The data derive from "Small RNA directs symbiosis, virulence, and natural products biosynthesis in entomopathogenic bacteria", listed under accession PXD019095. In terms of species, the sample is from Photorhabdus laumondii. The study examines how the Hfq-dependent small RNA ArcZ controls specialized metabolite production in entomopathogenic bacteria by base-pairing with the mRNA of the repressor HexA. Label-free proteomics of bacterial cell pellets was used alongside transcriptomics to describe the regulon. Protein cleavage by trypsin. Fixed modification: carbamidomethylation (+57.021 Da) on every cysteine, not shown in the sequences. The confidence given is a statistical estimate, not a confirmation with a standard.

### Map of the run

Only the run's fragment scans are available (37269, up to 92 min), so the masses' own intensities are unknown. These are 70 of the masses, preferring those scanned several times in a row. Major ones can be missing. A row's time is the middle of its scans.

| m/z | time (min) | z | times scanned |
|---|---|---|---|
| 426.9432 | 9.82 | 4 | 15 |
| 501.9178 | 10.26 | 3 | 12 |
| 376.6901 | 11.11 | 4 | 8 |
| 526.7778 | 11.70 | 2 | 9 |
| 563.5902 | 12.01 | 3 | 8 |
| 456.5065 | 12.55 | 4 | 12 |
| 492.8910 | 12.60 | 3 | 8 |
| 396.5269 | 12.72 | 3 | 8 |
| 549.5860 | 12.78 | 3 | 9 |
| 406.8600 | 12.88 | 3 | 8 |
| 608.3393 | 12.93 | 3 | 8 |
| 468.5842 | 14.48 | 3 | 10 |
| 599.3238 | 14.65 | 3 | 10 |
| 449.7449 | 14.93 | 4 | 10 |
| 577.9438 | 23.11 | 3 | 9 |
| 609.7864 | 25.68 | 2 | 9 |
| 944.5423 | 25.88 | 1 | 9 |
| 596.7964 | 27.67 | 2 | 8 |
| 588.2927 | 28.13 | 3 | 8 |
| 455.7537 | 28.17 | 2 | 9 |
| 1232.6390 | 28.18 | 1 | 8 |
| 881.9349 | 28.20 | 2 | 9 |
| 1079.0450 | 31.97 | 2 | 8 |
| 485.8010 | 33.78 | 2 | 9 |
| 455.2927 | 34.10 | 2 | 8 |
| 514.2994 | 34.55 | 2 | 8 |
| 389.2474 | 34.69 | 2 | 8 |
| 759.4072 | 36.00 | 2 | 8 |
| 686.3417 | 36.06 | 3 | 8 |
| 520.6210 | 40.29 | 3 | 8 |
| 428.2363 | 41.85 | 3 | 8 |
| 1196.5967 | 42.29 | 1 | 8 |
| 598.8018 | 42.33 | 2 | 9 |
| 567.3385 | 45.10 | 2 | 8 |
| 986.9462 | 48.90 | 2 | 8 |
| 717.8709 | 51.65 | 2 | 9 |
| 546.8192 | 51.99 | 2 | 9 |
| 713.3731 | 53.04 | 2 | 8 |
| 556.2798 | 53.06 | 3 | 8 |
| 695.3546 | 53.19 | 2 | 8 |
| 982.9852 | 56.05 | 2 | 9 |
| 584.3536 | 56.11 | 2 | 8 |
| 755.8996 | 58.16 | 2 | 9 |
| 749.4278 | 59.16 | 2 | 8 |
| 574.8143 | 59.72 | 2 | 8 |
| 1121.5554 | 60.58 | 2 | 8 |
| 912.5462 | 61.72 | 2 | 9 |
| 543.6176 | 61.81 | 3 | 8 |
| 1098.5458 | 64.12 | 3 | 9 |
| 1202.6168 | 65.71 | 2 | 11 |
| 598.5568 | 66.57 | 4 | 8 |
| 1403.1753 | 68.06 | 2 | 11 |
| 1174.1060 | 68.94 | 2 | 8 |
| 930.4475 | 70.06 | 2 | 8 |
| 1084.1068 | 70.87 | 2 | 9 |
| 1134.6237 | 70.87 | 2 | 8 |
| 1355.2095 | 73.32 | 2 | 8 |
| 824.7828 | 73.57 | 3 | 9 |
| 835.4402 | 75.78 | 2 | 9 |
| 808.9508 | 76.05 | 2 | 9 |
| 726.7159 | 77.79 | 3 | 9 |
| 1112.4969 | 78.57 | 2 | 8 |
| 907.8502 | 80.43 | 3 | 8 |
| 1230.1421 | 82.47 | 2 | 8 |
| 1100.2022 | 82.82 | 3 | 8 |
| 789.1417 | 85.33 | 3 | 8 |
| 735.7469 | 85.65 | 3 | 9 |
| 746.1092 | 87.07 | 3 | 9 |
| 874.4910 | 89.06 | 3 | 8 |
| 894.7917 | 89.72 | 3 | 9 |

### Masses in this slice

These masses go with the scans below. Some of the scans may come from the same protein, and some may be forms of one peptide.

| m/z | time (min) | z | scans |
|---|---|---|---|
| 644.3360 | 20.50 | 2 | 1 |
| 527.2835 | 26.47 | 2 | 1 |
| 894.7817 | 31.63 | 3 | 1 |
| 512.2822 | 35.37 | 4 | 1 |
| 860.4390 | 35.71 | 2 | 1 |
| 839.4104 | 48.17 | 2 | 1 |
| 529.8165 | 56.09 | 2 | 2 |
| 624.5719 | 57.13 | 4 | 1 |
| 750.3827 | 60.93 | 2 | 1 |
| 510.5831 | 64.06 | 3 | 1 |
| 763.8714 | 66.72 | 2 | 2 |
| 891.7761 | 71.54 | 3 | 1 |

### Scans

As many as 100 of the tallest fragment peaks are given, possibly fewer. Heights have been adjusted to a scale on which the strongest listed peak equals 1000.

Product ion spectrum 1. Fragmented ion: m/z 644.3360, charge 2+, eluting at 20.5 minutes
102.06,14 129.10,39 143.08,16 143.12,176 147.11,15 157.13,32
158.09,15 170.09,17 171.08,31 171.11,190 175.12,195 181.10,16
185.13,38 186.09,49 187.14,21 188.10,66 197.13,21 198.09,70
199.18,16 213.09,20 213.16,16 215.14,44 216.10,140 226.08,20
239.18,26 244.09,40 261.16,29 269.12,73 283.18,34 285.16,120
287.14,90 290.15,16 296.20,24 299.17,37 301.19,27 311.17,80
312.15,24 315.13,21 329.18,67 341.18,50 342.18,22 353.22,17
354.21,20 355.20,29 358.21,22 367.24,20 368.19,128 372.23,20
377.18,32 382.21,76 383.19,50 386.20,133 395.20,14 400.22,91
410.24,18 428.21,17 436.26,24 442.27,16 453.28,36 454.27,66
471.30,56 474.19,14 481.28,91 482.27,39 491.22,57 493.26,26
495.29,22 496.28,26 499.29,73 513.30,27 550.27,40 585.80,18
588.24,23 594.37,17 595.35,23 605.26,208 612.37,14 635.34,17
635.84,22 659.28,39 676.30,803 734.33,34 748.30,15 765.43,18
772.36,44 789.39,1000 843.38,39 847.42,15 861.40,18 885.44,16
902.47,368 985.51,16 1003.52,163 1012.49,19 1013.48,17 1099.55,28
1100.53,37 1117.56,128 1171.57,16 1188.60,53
Annotation:
y1	175.12
y2	290.15
y3	377.18
y4	491.22
y5	605.26
y6	676.30
y7	789.39
y7++	395.20
y8	902.47
y9	1003.52
y10	1117.56
y11	1188.60
b2	171.11
b3	285.16
b4	386.20
b5	499.29
b6	612.37
y1-NH3	158.09
y5-NH3	588.24
y6-NH3	659.28
y7-NH3	772.36
y8-NH3	885.44
y9-H2O	985.51
y9-H2O++	493.26
y10-H2O	1099.55
y10-NH3	1100.53
y10-H2O++	550.27
y11-NH3	1171.57
y11-H2O++	585.80
b4-H2O	368.19
b5-H2O	481.28
b6-H2O	594.37
b6-NH3	595.35
a2	143.12
a4	358.21
a5	471.30
int. IA-CO	157.13
int. IA	185.13
int. AN	186.09
int. TL-CO	187.14
int. NT-CO	188.10
int. TL-H2O	197.13
int. NT-H2O	198.09
int. TL	215.14
int. NT	216.10
int. ANT-H2O	269.12
int. ANT	287.14
int. IAN	299.17
int. NTL-H2O	311.17
int. NTL	329.18
int. ANTL	400.22
int. NTLI	442.27
Proposed sequence: VANTLIANNSDR (near certain, 99%)

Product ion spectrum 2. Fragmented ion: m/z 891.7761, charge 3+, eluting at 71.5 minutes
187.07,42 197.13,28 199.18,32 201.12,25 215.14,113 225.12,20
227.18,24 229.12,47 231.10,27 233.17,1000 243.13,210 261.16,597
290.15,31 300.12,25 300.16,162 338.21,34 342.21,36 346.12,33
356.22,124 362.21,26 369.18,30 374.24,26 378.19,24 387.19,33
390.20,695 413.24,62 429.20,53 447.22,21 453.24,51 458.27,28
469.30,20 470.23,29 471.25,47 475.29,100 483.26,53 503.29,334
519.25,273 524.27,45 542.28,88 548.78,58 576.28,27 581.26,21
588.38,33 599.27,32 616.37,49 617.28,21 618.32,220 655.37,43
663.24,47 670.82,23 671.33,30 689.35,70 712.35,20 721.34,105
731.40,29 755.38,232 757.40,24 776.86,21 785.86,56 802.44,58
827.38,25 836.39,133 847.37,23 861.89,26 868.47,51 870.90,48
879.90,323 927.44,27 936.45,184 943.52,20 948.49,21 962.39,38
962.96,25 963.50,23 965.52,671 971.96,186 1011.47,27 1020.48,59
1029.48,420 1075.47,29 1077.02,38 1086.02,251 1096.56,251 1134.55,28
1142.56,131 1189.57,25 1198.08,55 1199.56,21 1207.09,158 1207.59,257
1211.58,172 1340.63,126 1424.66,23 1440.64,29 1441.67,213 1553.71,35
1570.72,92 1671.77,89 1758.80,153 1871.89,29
Annotation:
y2	290.15
y4	519.25
y5	618.32
y6	755.38
y6++	378.19
y7	868.47
y8	965.52
y8++	483.26
y9	1096.56
y9++	548.78
y10	1211.58
y11	1340.63
y11++	670.82
y12	1441.67
y12++	721.34
y13	1570.72
y13++	785.86
y14	1671.77
y14++	836.39
y15	1758.80
y15++	879.90
y16	1871.89
y16++	936.45
y17++	971.96
y18++	1029.48
y19++	1086.02
y20++	1142.56
y21++	1207.09
b2	261.16
b3	390.20
b4	503.29
b5	616.37
b6	731.40
b7	802.44
y8-NH3	948.49
y12-NH3	1424.66
y13-H2O++	776.86
y14-H2O++	827.38
y15-H2O++	870.90
y16-H2O++	927.44
y17-H2O++	962.96
y18-H2O++	1020.48
y19-H2O++	1077.02
y21-H2O++	1198.08
a2	233.17
a3	362.21
a4	475.29
a5	588.38
int. DA	187.07
int. LI-CO	199.18
int. LS	201.12
int. IE-CO	215.14
int. IE-H2O	225.12
int. LI	227.18
int. ID	229.12
int. TE	231.10
int. IE	243.13
int. IDA	300.16
int. IEL-H2O	338.21
int. LID	342.21
int. TED	346.12
int. IEL	356.22
int. DALS	387.19
int. LIDA	413.24
int. IELI	469.30
int. ELID	471.25
y21++ isotope	1207.59
Proposed sequence: FIELIDALSTETEDMPLHVQTDR (near certain, 99%)

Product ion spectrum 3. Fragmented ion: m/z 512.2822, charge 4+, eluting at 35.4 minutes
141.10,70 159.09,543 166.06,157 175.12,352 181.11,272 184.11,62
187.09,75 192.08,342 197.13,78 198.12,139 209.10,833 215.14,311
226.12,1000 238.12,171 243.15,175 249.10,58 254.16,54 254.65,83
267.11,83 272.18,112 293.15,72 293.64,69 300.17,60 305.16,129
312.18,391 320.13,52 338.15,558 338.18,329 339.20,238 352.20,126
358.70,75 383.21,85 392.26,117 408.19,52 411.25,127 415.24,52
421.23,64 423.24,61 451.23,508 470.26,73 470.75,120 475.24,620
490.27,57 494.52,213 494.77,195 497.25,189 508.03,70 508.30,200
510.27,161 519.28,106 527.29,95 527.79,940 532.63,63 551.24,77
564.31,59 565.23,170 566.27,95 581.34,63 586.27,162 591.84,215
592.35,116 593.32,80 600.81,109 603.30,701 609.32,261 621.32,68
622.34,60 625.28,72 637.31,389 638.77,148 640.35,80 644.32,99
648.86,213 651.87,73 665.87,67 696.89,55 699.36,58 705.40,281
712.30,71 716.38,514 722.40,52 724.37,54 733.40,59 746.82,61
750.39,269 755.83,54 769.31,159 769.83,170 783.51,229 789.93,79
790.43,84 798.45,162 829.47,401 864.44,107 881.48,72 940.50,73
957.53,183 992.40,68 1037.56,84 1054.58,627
Annotation:
y1	175.12
y2	338.18
y3	475.24
y3++	238.12
y4	603.30
y5	716.38
y5++	358.70
y6	829.47
y6++	415.24
y7	957.53
y8	1054.58
y8++	527.79
y8+++	352.20
y9++	591.84
y10++	648.86
y11++	705.40
y12++	798.45
y12+++	532.63
y15++++	494.52
b2	209.10
b3	338.15
b4	451.23
b4++	226.12
b5	637.31
b6	750.39
b7	864.44
b10++	609.32
b11++	665.87
y4-NH3	586.27
y4-NH3++	293.64
y5-NH3	699.36
y7-NH3	940.50
y7-NH3++	470.75
y8-NH3	1037.56
y8-NH3++	519.28
y10-NH3++	640.35
y11-NH3++	696.89
y12-NH3++	789.93
b3-H2O	320.13
b10-NH3++	600.81
a2	181.11
a4	423.24
a6	722.40
p-NH3++++	508.03
int. NK	243.15
int. HE-H2O	249.10
int. HE	267.11
int. LW-CO	272.18
int. LW	300.17
int. PQI	339.20
int. HELW	566.27
W immonium	159.09
y15++++ isotope	494.77
y9++ isotope	592.35
y12-NH3++ isotope	790.43
Proposed sequence: AHELWLNKPQILQHYR (near certain, 99%)
Likely co-fragmented peptide: RPENFCGMHFFNPVHR, 4+, precursor 511.99. Ions: b2 254.16, y2 312.18, b3 383.21, y3 411.25, b4 497.25, y4 508.30, y5 622.34, b5 644.32, b8 992.40

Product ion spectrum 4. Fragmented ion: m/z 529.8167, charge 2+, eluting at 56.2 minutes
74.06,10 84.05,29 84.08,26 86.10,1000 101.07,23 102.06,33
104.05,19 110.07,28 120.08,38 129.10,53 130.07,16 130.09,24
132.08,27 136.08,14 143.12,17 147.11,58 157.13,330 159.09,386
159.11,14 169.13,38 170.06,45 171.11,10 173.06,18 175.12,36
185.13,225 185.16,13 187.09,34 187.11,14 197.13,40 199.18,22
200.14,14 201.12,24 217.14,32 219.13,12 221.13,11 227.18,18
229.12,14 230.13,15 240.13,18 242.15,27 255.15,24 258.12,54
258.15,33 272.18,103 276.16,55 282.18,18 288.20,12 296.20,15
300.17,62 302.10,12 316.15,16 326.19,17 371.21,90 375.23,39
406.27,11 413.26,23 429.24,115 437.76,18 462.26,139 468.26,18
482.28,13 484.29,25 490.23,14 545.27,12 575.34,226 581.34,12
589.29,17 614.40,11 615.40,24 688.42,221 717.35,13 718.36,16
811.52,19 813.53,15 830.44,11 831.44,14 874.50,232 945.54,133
Annotation:
y1	147.11
y2	276.16
y4	462.26
y5	575.34
y6	688.42
y7	874.50
y7++	437.76
y8	945.54
b2	185.13
b3	371.21
b4	484.29
y1-H2O	129.10
y1-NH3	130.09
y2-H2O	258.15
y7-NH3++	429.24
a2	157.13
int. SV-CO	159.11
int. SV	187.11
int. LL-CO	199.18
int. LS	201.12
int. LL	227.18
int. VE	229.12
int. AW-CO	230.13
int. AW	258.12
int. WL-CO	272.18
int. WL	300.17
int. SVE	316.15
int. WLL	413.26
E-H2O immonium	84.05
K-NH3 immonium	84.08
L/I immonium	86.10
E immonium	102.06
W immonium	159.09
Proposed sequence: IAWLLSVEK (near certain, 99%)

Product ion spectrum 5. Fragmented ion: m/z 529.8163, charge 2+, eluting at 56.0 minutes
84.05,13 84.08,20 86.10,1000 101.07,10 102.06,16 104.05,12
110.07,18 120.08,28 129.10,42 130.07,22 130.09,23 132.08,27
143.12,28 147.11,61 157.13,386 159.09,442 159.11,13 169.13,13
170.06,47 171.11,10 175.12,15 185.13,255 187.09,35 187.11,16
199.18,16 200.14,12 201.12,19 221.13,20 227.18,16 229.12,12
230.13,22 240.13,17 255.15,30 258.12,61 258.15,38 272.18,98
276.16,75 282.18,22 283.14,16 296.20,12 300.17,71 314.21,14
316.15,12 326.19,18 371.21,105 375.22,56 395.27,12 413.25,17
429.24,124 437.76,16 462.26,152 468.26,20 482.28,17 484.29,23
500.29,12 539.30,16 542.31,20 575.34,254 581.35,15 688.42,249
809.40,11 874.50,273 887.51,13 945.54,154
Same precursor as scan 4 and at about the same time. The peaks in common include scan 4's y1, y2, y4, y5, y6, y7, y7++ and y8.
Annotation:
y1	147.11
y2	276.16
y3	375.22
y4	462.26
y5	575.34
y6	688.42
y7	874.50
y7++	437.76
y8	945.54
b2	185.13
b3	371.21
b4	484.29
y1-H2O	129.10
y1-NH3	130.09
y2-H2O	258.15
y7-NH3++	429.24
a2	157.13
int. SV-CO	159.11
int. SV	187.11
int. LL-CO	199.18
int. LS	201.12
int. LL	227.18
int. VE	229.12
int. AW-CO	230.13
int. AW	258.12
int. WL-CO	272.18
int. LLS-H2O	296.20
int. WL	300.17
int. LLS	314.21
int. SVE	316.15
int. WLL	413.25
int. WLLS	500.29
E-H2O immonium	84.05
K-NH3 immonium	84.08
L/I immonium	86.10
E immonium	102.06
W immonium	159.09
Proposed sequence: IAWLLSVEK (near certain, 99%)

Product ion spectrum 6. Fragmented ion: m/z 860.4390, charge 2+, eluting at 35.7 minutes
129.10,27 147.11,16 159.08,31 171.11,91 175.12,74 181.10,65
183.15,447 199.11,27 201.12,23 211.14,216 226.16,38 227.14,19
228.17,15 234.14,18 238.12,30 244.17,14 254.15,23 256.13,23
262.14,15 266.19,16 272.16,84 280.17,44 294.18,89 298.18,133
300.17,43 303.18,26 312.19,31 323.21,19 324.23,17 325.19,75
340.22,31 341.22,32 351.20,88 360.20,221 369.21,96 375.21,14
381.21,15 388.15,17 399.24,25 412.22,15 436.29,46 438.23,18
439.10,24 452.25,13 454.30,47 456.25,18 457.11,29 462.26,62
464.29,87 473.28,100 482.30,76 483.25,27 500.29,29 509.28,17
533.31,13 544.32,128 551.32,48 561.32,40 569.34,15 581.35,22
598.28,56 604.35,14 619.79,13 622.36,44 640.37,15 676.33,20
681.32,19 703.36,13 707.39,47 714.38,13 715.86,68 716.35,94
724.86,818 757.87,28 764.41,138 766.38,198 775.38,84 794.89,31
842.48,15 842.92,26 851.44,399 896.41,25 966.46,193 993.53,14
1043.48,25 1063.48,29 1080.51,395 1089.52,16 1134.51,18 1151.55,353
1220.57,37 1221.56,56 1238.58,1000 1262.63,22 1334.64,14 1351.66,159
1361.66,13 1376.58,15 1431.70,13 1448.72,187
Annotation:
y1	175.12
y2	303.18
y3	360.20
y4	473.28
y5	544.32
y6	707.39
y7	764.41
y8	851.44
y9	966.46
y10	1080.51
y11	1151.55
y12	1238.58
y12++	619.79
y13	1351.66
y13++	676.33
y14	1448.72
y14++	724.86
y15++	775.38
b2	171.11
b3	272.16
b4	369.21
b5	482.30
b7	640.37
y4-NH3	456.25
y10-NH3	1063.48
y12-H2O	1220.57
y12-NH3	1221.56
y13-NH3	1334.64
y14-NH3	1431.70
y14-H2O++	715.86
y14-NH3++	716.35
y15-H2O++	766.38
y16-H2O++	794.89
b3-H2O	254.15
b4-H2O	351.20
b5-H2O	464.29
b6-H2O	551.32
b7-H2O	622.36
a3	244.17
a4	341.22
a5	454.30
int. GT	159.08
int. TP-H2O	181.10
int. PI-CO	183.15
int. TP	199.11
int. IS	201.12
int. PI	211.14
int. GTP-H2O	238.12
int. GTP	256.13
int. PIS-H2O	280.17
int. TPI-H2O	294.18
int. PIS	298.18
int. TPI	312.19
int. SAND	388.15
int. PISAN	483.25
int. PISAND	598.28
Proposed sequence: LGTPISANDSGYALGQR (near certain, 99%)

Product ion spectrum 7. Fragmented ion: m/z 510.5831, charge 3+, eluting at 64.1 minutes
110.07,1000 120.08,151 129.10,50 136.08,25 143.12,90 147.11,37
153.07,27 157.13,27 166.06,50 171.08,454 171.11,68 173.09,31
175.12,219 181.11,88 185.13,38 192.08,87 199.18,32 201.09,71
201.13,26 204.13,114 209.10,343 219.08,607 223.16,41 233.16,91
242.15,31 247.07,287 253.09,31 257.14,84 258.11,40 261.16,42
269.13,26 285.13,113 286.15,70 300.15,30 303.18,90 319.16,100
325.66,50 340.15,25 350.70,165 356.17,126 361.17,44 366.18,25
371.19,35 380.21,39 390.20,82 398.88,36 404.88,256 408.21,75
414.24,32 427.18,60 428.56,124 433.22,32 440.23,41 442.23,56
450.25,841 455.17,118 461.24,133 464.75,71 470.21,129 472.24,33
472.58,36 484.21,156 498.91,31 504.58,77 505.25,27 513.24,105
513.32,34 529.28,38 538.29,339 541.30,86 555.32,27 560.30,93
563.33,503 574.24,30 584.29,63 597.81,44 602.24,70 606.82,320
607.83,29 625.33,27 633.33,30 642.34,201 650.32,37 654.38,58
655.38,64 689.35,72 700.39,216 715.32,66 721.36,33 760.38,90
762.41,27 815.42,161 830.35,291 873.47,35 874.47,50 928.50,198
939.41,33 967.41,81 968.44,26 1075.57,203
Annotation:
y1	175.12
y2	303.18
y3	450.25
y4	563.33
y5	700.39
y5++	350.70
y6	815.42
y6++	408.21
y7	928.50
y7++	464.75
y8	1075.57
y8++	538.29
y9++	606.82
y9+++	404.88
y10++	642.34
y10+++	428.56
y11+++	472.24
b2	247.07
b4	455.17
b5	602.24
b6	715.32
b7	830.35
b8	967.41
b8++	484.21
y2-NH3	286.15
y3-NH3	433.22
y8-H2O++	529.28
y9-H2O++	597.81
y10-H2O++	633.33
a2	219.08
a4	427.18
a5	574.24
a8	939.41
p-H2O+++	504.58
int. AH-CO	181.11
int. AH	209.10
int. FL-CO	233.16
int. DH	253.09
int. HF-CO	257.14
int. FL	261.16
int. HF	285.13
int. MAH	340.15
int. AHF	356.17
int. LDH	366.18
int. HFLD	513.24
H immonium	110.07
F immonium	120.08
y11+++ isotope	472.58
Proposed sequence: DMAHFLDHIFQR (near certain, 99%)
Likely co-fragmented peptide: VAAEGIILAEVAADGK, 3+, precursor 509.62. Ions: y1 147.11, b2 171.11, y2 204.13, b3 242.15, y3 319.16, b4 371.19, y4 390.20, y5 461.24, b6 541.30, y6 560.30, b7 654.38, y7 689.35, y8 760.38, y9 873.47

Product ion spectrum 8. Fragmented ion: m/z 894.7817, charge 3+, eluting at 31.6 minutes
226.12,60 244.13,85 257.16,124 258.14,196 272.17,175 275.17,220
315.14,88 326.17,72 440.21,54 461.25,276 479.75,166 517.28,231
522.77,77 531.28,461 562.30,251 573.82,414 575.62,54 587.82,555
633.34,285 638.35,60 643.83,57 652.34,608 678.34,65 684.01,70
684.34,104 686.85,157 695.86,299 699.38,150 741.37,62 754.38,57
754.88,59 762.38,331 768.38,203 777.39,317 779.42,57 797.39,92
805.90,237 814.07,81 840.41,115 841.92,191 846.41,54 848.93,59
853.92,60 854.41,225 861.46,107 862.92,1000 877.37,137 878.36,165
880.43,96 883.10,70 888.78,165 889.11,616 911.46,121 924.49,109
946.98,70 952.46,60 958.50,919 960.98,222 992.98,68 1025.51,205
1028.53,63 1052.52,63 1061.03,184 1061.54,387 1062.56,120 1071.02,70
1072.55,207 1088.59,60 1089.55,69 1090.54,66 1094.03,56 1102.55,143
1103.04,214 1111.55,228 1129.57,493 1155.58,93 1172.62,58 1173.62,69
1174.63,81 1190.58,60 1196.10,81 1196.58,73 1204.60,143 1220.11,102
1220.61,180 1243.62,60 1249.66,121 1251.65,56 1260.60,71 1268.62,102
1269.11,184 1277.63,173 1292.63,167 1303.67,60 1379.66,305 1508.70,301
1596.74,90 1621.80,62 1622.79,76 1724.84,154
Annotation:
y2	275.17
y3	461.25
y4	562.30
y5	633.34
y6	762.38
y7	861.46
y8	958.50
y8++	479.75
y9	1072.55
y10	1129.57
y11	1292.63
y12	1379.66
y13	1508.70
y14	1621.80
y20++	1155.58
y21++	1220.11
y22++	1277.63
b2	244.13
b6	699.38
b8	924.49
b9++	531.28
b10	1174.63
b10++	587.82
b11	1303.67
b11++	652.34
b12++	695.86
b13++	777.39
b14++	805.90
b15	1724.84
b15++	862.92
b16++	911.46
b17++	960.98
b18++	1025.51
b19++	1061.03
b20++	1111.55
b22++	1268.62
y2-H2O	257.16
y2-NH3	258.14
y22-NH3++	1269.11
b2-H2O	226.12
b9-NH3++	522.77
b11-NH3++	643.83
b12-H2O++	686.85
b13-H2O++	768.38
b14-NH3++	797.39
b15-H2O++	853.92
b15-NH3++	854.41
b17-NH3++	952.46
b19-NH3++	1052.52
b20-H2O++	1102.55
b20-NH3++	1103.04
p-H2O+++	888.78
p-NH3+++	889.11
int. WQ	315.14
int. PVE	326.17
int. NPVE	440.21
int. PVEATW	684.34
b19++ isotope	1061.54
y21++ isotope	1220.61
y14 isotope	1622.79
Proposed sequence: KDEGLRPQHIESYGNPVEATWQK (near certain, 99%)

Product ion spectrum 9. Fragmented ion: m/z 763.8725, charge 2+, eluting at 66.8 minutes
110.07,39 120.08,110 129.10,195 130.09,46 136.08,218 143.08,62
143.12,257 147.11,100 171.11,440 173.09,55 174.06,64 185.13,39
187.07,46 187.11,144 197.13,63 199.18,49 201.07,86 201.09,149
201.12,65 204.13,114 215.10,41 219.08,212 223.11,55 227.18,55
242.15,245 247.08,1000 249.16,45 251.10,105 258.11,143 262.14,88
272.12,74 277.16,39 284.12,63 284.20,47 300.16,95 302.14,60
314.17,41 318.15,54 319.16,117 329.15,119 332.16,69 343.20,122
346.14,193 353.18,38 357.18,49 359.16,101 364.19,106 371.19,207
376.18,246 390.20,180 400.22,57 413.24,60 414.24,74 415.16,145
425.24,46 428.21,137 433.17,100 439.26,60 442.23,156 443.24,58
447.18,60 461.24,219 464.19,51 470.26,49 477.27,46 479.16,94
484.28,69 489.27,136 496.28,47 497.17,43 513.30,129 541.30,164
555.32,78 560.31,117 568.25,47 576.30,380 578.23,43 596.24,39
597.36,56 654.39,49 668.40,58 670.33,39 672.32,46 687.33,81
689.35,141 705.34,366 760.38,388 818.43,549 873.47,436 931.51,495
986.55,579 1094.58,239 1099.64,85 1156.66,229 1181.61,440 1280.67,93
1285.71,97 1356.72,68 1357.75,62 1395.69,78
Annotation:
y1	147.11
y2	262.14
y3	376.18
y4	489.27
y5	576.30
y6	705.34
y7	818.43
y8	931.51
y9	1094.58
y10	1181.61
y11	1280.67
y12	1395.69
b2	247.08
b3	346.14
b4	433.17
b5	596.24
y1-H2O	129.10
y1-NH3	130.09
y3-NH3	359.16
y6-H2O	687.33
y12-H2O++	689.35
b4-H2O	415.16
b5-H2O	578.23
a2	219.08
a3	318.15
a5	568.25
int. VS	187.11
int. LL-CO	199.18
int. SL	201.12
int. DV	215.10
int. SY-CO	223.11
int. LL	227.18
int. YL-CO	249.16
int. SY	251.10
int. YL	277.16
int. DVS-H2O	284.12
int. DVS	302.14
int. SYL	364.19
int. SYLL	477.27
Y immonium	136.08
Proposed sequence: MDVSYLLESLNDK (near certain, 99%)
Likely co-fragmented peptide: VAAEGIILAEVAADGK, 2+, precursor 763.93. Ions: b2 171.11, y2 204.13, b3 242.15, y3 319.16, b4 371.19, y4 390.20, b5 428.21, y5 461.24, b6 541.30, y6 560.31, b7 654.39, y8 760.38, y9 873.47, y10 986.55, y11 1099.64, y12 1156.66, y13 1285.71, y14 1356.72

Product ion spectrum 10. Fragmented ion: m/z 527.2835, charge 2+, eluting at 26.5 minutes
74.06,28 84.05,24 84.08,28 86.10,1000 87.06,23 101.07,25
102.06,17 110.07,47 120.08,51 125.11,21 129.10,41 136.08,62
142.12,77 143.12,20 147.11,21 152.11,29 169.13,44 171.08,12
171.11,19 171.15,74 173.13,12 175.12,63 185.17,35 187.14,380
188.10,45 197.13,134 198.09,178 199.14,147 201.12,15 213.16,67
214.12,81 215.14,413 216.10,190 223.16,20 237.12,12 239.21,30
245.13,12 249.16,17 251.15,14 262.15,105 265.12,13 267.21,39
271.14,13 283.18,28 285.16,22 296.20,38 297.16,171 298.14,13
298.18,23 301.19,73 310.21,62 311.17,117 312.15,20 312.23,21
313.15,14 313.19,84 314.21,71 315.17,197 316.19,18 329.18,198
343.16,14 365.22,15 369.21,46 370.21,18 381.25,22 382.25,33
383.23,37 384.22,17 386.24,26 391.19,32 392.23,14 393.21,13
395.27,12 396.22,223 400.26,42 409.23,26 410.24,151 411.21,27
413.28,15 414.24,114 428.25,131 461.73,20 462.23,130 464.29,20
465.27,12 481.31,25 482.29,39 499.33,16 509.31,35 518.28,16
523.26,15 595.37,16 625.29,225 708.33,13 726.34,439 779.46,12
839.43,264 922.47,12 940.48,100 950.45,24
Annotation:
y1	175.12
y2	262.15
y3	391.19
y4	462.23
y5	625.29
y5++	313.15
y6	726.34
y7	839.43
y8	940.48
b2	215.14
y2-NH3	245.13
y6-H2O	708.33
y7-H2O++	411.21
y8-H2O	922.47
y8-H2O++	461.73
b2-H2O	197.13
b3-H2O	310.21
a2	187.14
p-H2O++	518.28
int. TY-CO	237.12
int. TY	265.12
int. TIT-H2O	298.18
int. TIT	316.19
T immonium	74.06
E-H2O immonium	84.05
L/I immonium	86.10
E immonium	102.06
Y immonium	136.08
Proposed sequence: LTITYAESR (near certain, 99%)

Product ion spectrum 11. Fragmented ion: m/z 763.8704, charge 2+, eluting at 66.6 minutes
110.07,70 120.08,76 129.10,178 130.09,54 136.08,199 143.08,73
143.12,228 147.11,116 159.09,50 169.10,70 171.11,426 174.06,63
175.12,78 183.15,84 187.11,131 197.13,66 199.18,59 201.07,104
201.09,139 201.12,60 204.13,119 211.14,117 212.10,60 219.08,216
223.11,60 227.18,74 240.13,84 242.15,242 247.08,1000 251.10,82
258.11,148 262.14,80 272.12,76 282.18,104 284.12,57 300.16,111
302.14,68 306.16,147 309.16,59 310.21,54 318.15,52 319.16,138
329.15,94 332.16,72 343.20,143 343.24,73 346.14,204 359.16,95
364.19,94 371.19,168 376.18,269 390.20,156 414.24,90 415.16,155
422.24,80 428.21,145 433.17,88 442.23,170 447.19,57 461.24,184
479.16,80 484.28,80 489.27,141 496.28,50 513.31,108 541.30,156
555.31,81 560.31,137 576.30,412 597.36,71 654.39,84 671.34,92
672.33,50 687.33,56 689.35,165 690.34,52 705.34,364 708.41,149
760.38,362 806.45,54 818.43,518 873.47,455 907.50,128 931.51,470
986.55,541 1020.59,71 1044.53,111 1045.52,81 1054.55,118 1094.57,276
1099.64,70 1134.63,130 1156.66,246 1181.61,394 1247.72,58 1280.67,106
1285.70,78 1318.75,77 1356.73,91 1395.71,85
Same precursor as scan 9 and at about the same time. Shared peaks include that scan's y5, y6, y7, y8, y9, y10, y11 and y12.
Annotation:
y1	147.11
y2	262.14
y3	376.18
y4	489.27
y5	576.30
y6	705.34
y7	818.43
y8	931.51
y9	1094.57
y10	1181.61
y11	1280.67
y12	1395.71
b2	247.08
b3	346.14
b4	433.17
y1-H2O	129.10
y1-NH3	130.09
y3-NH3	359.16
y6-H2O	687.33
y12-H2O++	689.35
b4-H2O	415.16
a2	219.08
a3	318.15
int. DVS-H2O	284.12
int. DVS	302.14
int. SYL	364.19
Y immonium	136.08
Proposed sequence: MDVSYLLESLNDK (very likely, 90%)
Likely co-fragmented peptide: VAAEGIILAEVAADGK, 2+, precursor 763.93. Ions: b2 171.11, y2 204.13, b3 242.15, y3 319.16, b4 371.19, y4 390.20, b5 428.21, y5 461.24, b6 541.30, y6 560.31, b7 654.39, y8 760.38, y9 873.47, y10 986.55, y11 1099.64, y12 1156.66, y13 1285.70, y14 1356.73

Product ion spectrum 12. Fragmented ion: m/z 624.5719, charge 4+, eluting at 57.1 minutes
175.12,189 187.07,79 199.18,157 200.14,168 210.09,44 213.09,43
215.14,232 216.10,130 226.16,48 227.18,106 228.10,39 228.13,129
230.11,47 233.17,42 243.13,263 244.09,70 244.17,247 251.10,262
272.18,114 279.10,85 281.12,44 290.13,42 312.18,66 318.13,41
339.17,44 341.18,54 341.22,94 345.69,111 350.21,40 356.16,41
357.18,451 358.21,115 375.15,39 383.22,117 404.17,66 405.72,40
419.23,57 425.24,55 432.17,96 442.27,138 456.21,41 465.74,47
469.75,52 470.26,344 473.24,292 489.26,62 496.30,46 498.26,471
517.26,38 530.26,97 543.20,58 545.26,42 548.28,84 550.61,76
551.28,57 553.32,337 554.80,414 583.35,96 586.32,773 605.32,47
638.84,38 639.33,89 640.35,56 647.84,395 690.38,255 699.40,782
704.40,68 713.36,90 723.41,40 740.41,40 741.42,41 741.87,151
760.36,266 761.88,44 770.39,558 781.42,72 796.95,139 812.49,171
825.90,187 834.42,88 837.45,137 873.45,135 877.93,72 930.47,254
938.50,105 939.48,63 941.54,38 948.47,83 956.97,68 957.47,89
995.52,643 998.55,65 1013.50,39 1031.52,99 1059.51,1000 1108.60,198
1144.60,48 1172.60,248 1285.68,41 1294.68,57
Annotation:
y1	175.12
y2	312.18
y3	383.22
y4	496.30
y5	553.32
y6	690.38
y6++	345.69
y7	837.45
y7++	419.23
y8	938.50
y8++	469.75
y9	995.52
y9++	498.26
y10	1108.60
y10++	554.80
y11	1294.68
y11++	647.84
y12++	713.36
y13++	741.87
y14++	770.39
y15++	834.42
y16++	877.93
y18++	956.97
b2	243.13
b3	357.18
b4	470.26
b5	583.35
b7	741.42
y9-H2O++	489.26
y11-H2O++	638.84
y11-NH3++	639.33
y15-NH3++	825.90
b3-H2O	339.17
b7-H2O	723.41
b9-NH3	939.48
a2	215.14
a4	442.27
int. LI-CO	199.18
int. NL-CO	200.14
int. SQ	216.10
int. LI	227.18
int. NL	228.13
int. EN	244.09
int. MW-CO	290.13
int. MW	318.13
int. NLI	341.22
int. GMW	375.15
int. GGMW	432.17
y18++ isotope	957.47
Proposed sequence: IENLIGTSQGGMWIGTFHGLAHR (near certain, 99%)
Likely co-fragmented peptide: DYLRPDIGEILIDNPK, 3+, precursor 624.34. Ions: y2 244.17, b2 279.10, y3 358.21, y4 473.24, b4 548.28, y5 586.32, y6 699.40, b6 760.36, y7 812.49, b7 873.45, b8 930.47, y8 941.54, y9 998.55, b9 1059.51, b10 1172.60, b11 1285.68

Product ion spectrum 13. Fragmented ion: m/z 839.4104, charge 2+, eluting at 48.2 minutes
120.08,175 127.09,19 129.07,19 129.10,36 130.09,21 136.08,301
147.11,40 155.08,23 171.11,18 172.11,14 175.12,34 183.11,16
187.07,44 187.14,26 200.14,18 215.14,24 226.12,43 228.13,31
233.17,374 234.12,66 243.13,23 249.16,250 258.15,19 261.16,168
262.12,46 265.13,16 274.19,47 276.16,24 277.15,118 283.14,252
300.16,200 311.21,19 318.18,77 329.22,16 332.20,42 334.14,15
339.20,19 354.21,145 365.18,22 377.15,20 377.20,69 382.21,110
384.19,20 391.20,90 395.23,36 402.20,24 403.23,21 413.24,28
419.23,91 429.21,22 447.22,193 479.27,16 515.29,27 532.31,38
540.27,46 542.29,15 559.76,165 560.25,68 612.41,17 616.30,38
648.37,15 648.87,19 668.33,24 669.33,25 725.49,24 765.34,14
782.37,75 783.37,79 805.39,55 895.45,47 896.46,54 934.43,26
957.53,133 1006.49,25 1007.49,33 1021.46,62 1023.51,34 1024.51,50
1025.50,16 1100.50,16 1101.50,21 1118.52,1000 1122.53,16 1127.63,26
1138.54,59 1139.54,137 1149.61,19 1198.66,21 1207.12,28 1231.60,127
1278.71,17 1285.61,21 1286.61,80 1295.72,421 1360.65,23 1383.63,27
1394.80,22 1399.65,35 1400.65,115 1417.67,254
Annotation:
y1	175.12
y2	274.19
y3	403.23
y6	805.39
y7	934.43
y8	1021.46
y9	1118.52
y9++	559.76
y10	1231.60
y10++	616.30
y11	1360.65
y12	1417.67
b2	261.16
b3	318.18
b4	447.22
y9-H2O	1100.50
y12-H2O	1399.65
b4-H2O	429.21
a2	233.17
a4	419.23
int. IG	171.11
int. GE	187.07
int. EL-CO	215.14
int. EL	243.13
int. IGE	300.16
int. IGEL	413.24
F immonium	120.08
y9++ isotope	560.25
y9-H2O isotope	1101.50
Proposed sequence: FIGELPSECIEEVR (near certain, 99%)
Likely co-fragmented peptide: YLNFDQLNQYTEK, 2+, precursor 838.40. Ions: y1 147.11, y2 276.16, b2 277.15, y3 377.20, b3 391.20, y4 540.27, y5 668.33, y6 782.37, y7 895.45, y8 1023.51, y9 1138.54, y10 1285.61, b11 1400.65

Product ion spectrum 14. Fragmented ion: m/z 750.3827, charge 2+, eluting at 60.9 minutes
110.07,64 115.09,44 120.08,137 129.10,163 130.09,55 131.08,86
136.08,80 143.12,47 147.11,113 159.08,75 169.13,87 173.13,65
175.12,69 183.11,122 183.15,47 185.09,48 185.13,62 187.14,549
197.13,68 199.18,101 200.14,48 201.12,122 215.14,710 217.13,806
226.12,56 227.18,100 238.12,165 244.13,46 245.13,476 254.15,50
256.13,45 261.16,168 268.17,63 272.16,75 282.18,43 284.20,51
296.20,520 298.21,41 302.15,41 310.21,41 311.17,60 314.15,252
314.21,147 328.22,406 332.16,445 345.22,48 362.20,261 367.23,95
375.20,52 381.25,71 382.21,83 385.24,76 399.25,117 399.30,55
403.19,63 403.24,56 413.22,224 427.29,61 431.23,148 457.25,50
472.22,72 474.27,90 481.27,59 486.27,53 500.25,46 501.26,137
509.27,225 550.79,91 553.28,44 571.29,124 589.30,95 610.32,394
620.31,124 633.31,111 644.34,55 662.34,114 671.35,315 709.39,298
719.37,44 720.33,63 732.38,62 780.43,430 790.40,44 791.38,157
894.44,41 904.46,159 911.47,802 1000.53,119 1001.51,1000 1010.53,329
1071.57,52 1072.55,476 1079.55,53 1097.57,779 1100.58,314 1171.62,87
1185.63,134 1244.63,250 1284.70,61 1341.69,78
Annotation:
y1	147.11
y2	261.16
y3	362.20
y4	509.27
y5	610.32
y6	709.39
y7	780.43
y8	911.47
y9	1010.53
y10	1097.57
y11	1244.63
y12	1341.69
y12++	671.35
b2	159.08
b3	256.13
b6	589.30
b7	720.33
b8	791.38
y1-H2O	129.10
y1-NH3	130.09
y2-NH3	244.13
y8-NH3	894.44
y10-H2O	1079.55
y12-H2O++	662.34
b3-H2O	238.12
b5-H2O	472.22
b6-H2O	571.29
a2	131.08
int. AVT-H2O	254.15
int. AVT	272.16
int. VMA	302.15
int. SPF-H2O	314.15
int. SPF	332.16
int. PFSV	431.23
int. PFSVMA	633.31
F immonium	120.08
Proposed sequence: ASPFSVMAVTFTNK (near certain, 99%)
Likely co-fragmented peptide: TLLAPVNAVYFYK, 2+, precursor 749.92. Ions: b2 215.14, b3 328.22, y3 457.25, y4 620.31, y5 719.37, y6 790.40, y7 904.46, y9 1100.58, y10 1171.62, y11 1284.70

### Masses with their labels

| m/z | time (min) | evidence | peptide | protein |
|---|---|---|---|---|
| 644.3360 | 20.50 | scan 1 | VANTLIANNSDR | uvrD |
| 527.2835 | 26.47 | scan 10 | LTITYAESR | uvrD |
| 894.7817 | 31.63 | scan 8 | KDEGLRPQHIESYGNPVEATWQK | uvrD |
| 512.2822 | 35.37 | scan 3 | AHELWLNKPQILQHYR | uvrD |
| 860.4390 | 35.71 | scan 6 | LGTPISANDSGYALGQR | uvrD |
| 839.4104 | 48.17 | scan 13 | FIGELPSECIEEVR | uvrD |
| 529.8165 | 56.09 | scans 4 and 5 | IAWLLSVEK | uvrD |
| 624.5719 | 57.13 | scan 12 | IENLIGTSQGGMWIGTFHGLAHR | uvrD |
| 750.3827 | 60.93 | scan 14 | ASPFSVMAVTFTNK | uvrD |
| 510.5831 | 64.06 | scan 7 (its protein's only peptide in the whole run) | DMAHFLDHIFQR | wecG (rests on one peptide) |
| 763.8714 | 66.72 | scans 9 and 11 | MDVSYLLESLNDK | uvrD |
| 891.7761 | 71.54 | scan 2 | FIELIDALSTETEDMPLHVQTDR | uvrD |

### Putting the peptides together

- Scans 1, 2, 3, 4, 5, 6, 8, 9, 10, 11, 12, 13 and 14: 11 peptides of DNA helicase II (uvrD, A0A6L9JIE3). These scans cover residues 4-16, 46-68, 77-99, 153-175, 199-214, 295-306, 464-486, 613-621, 635-648 and 662-678 of its 723 residues.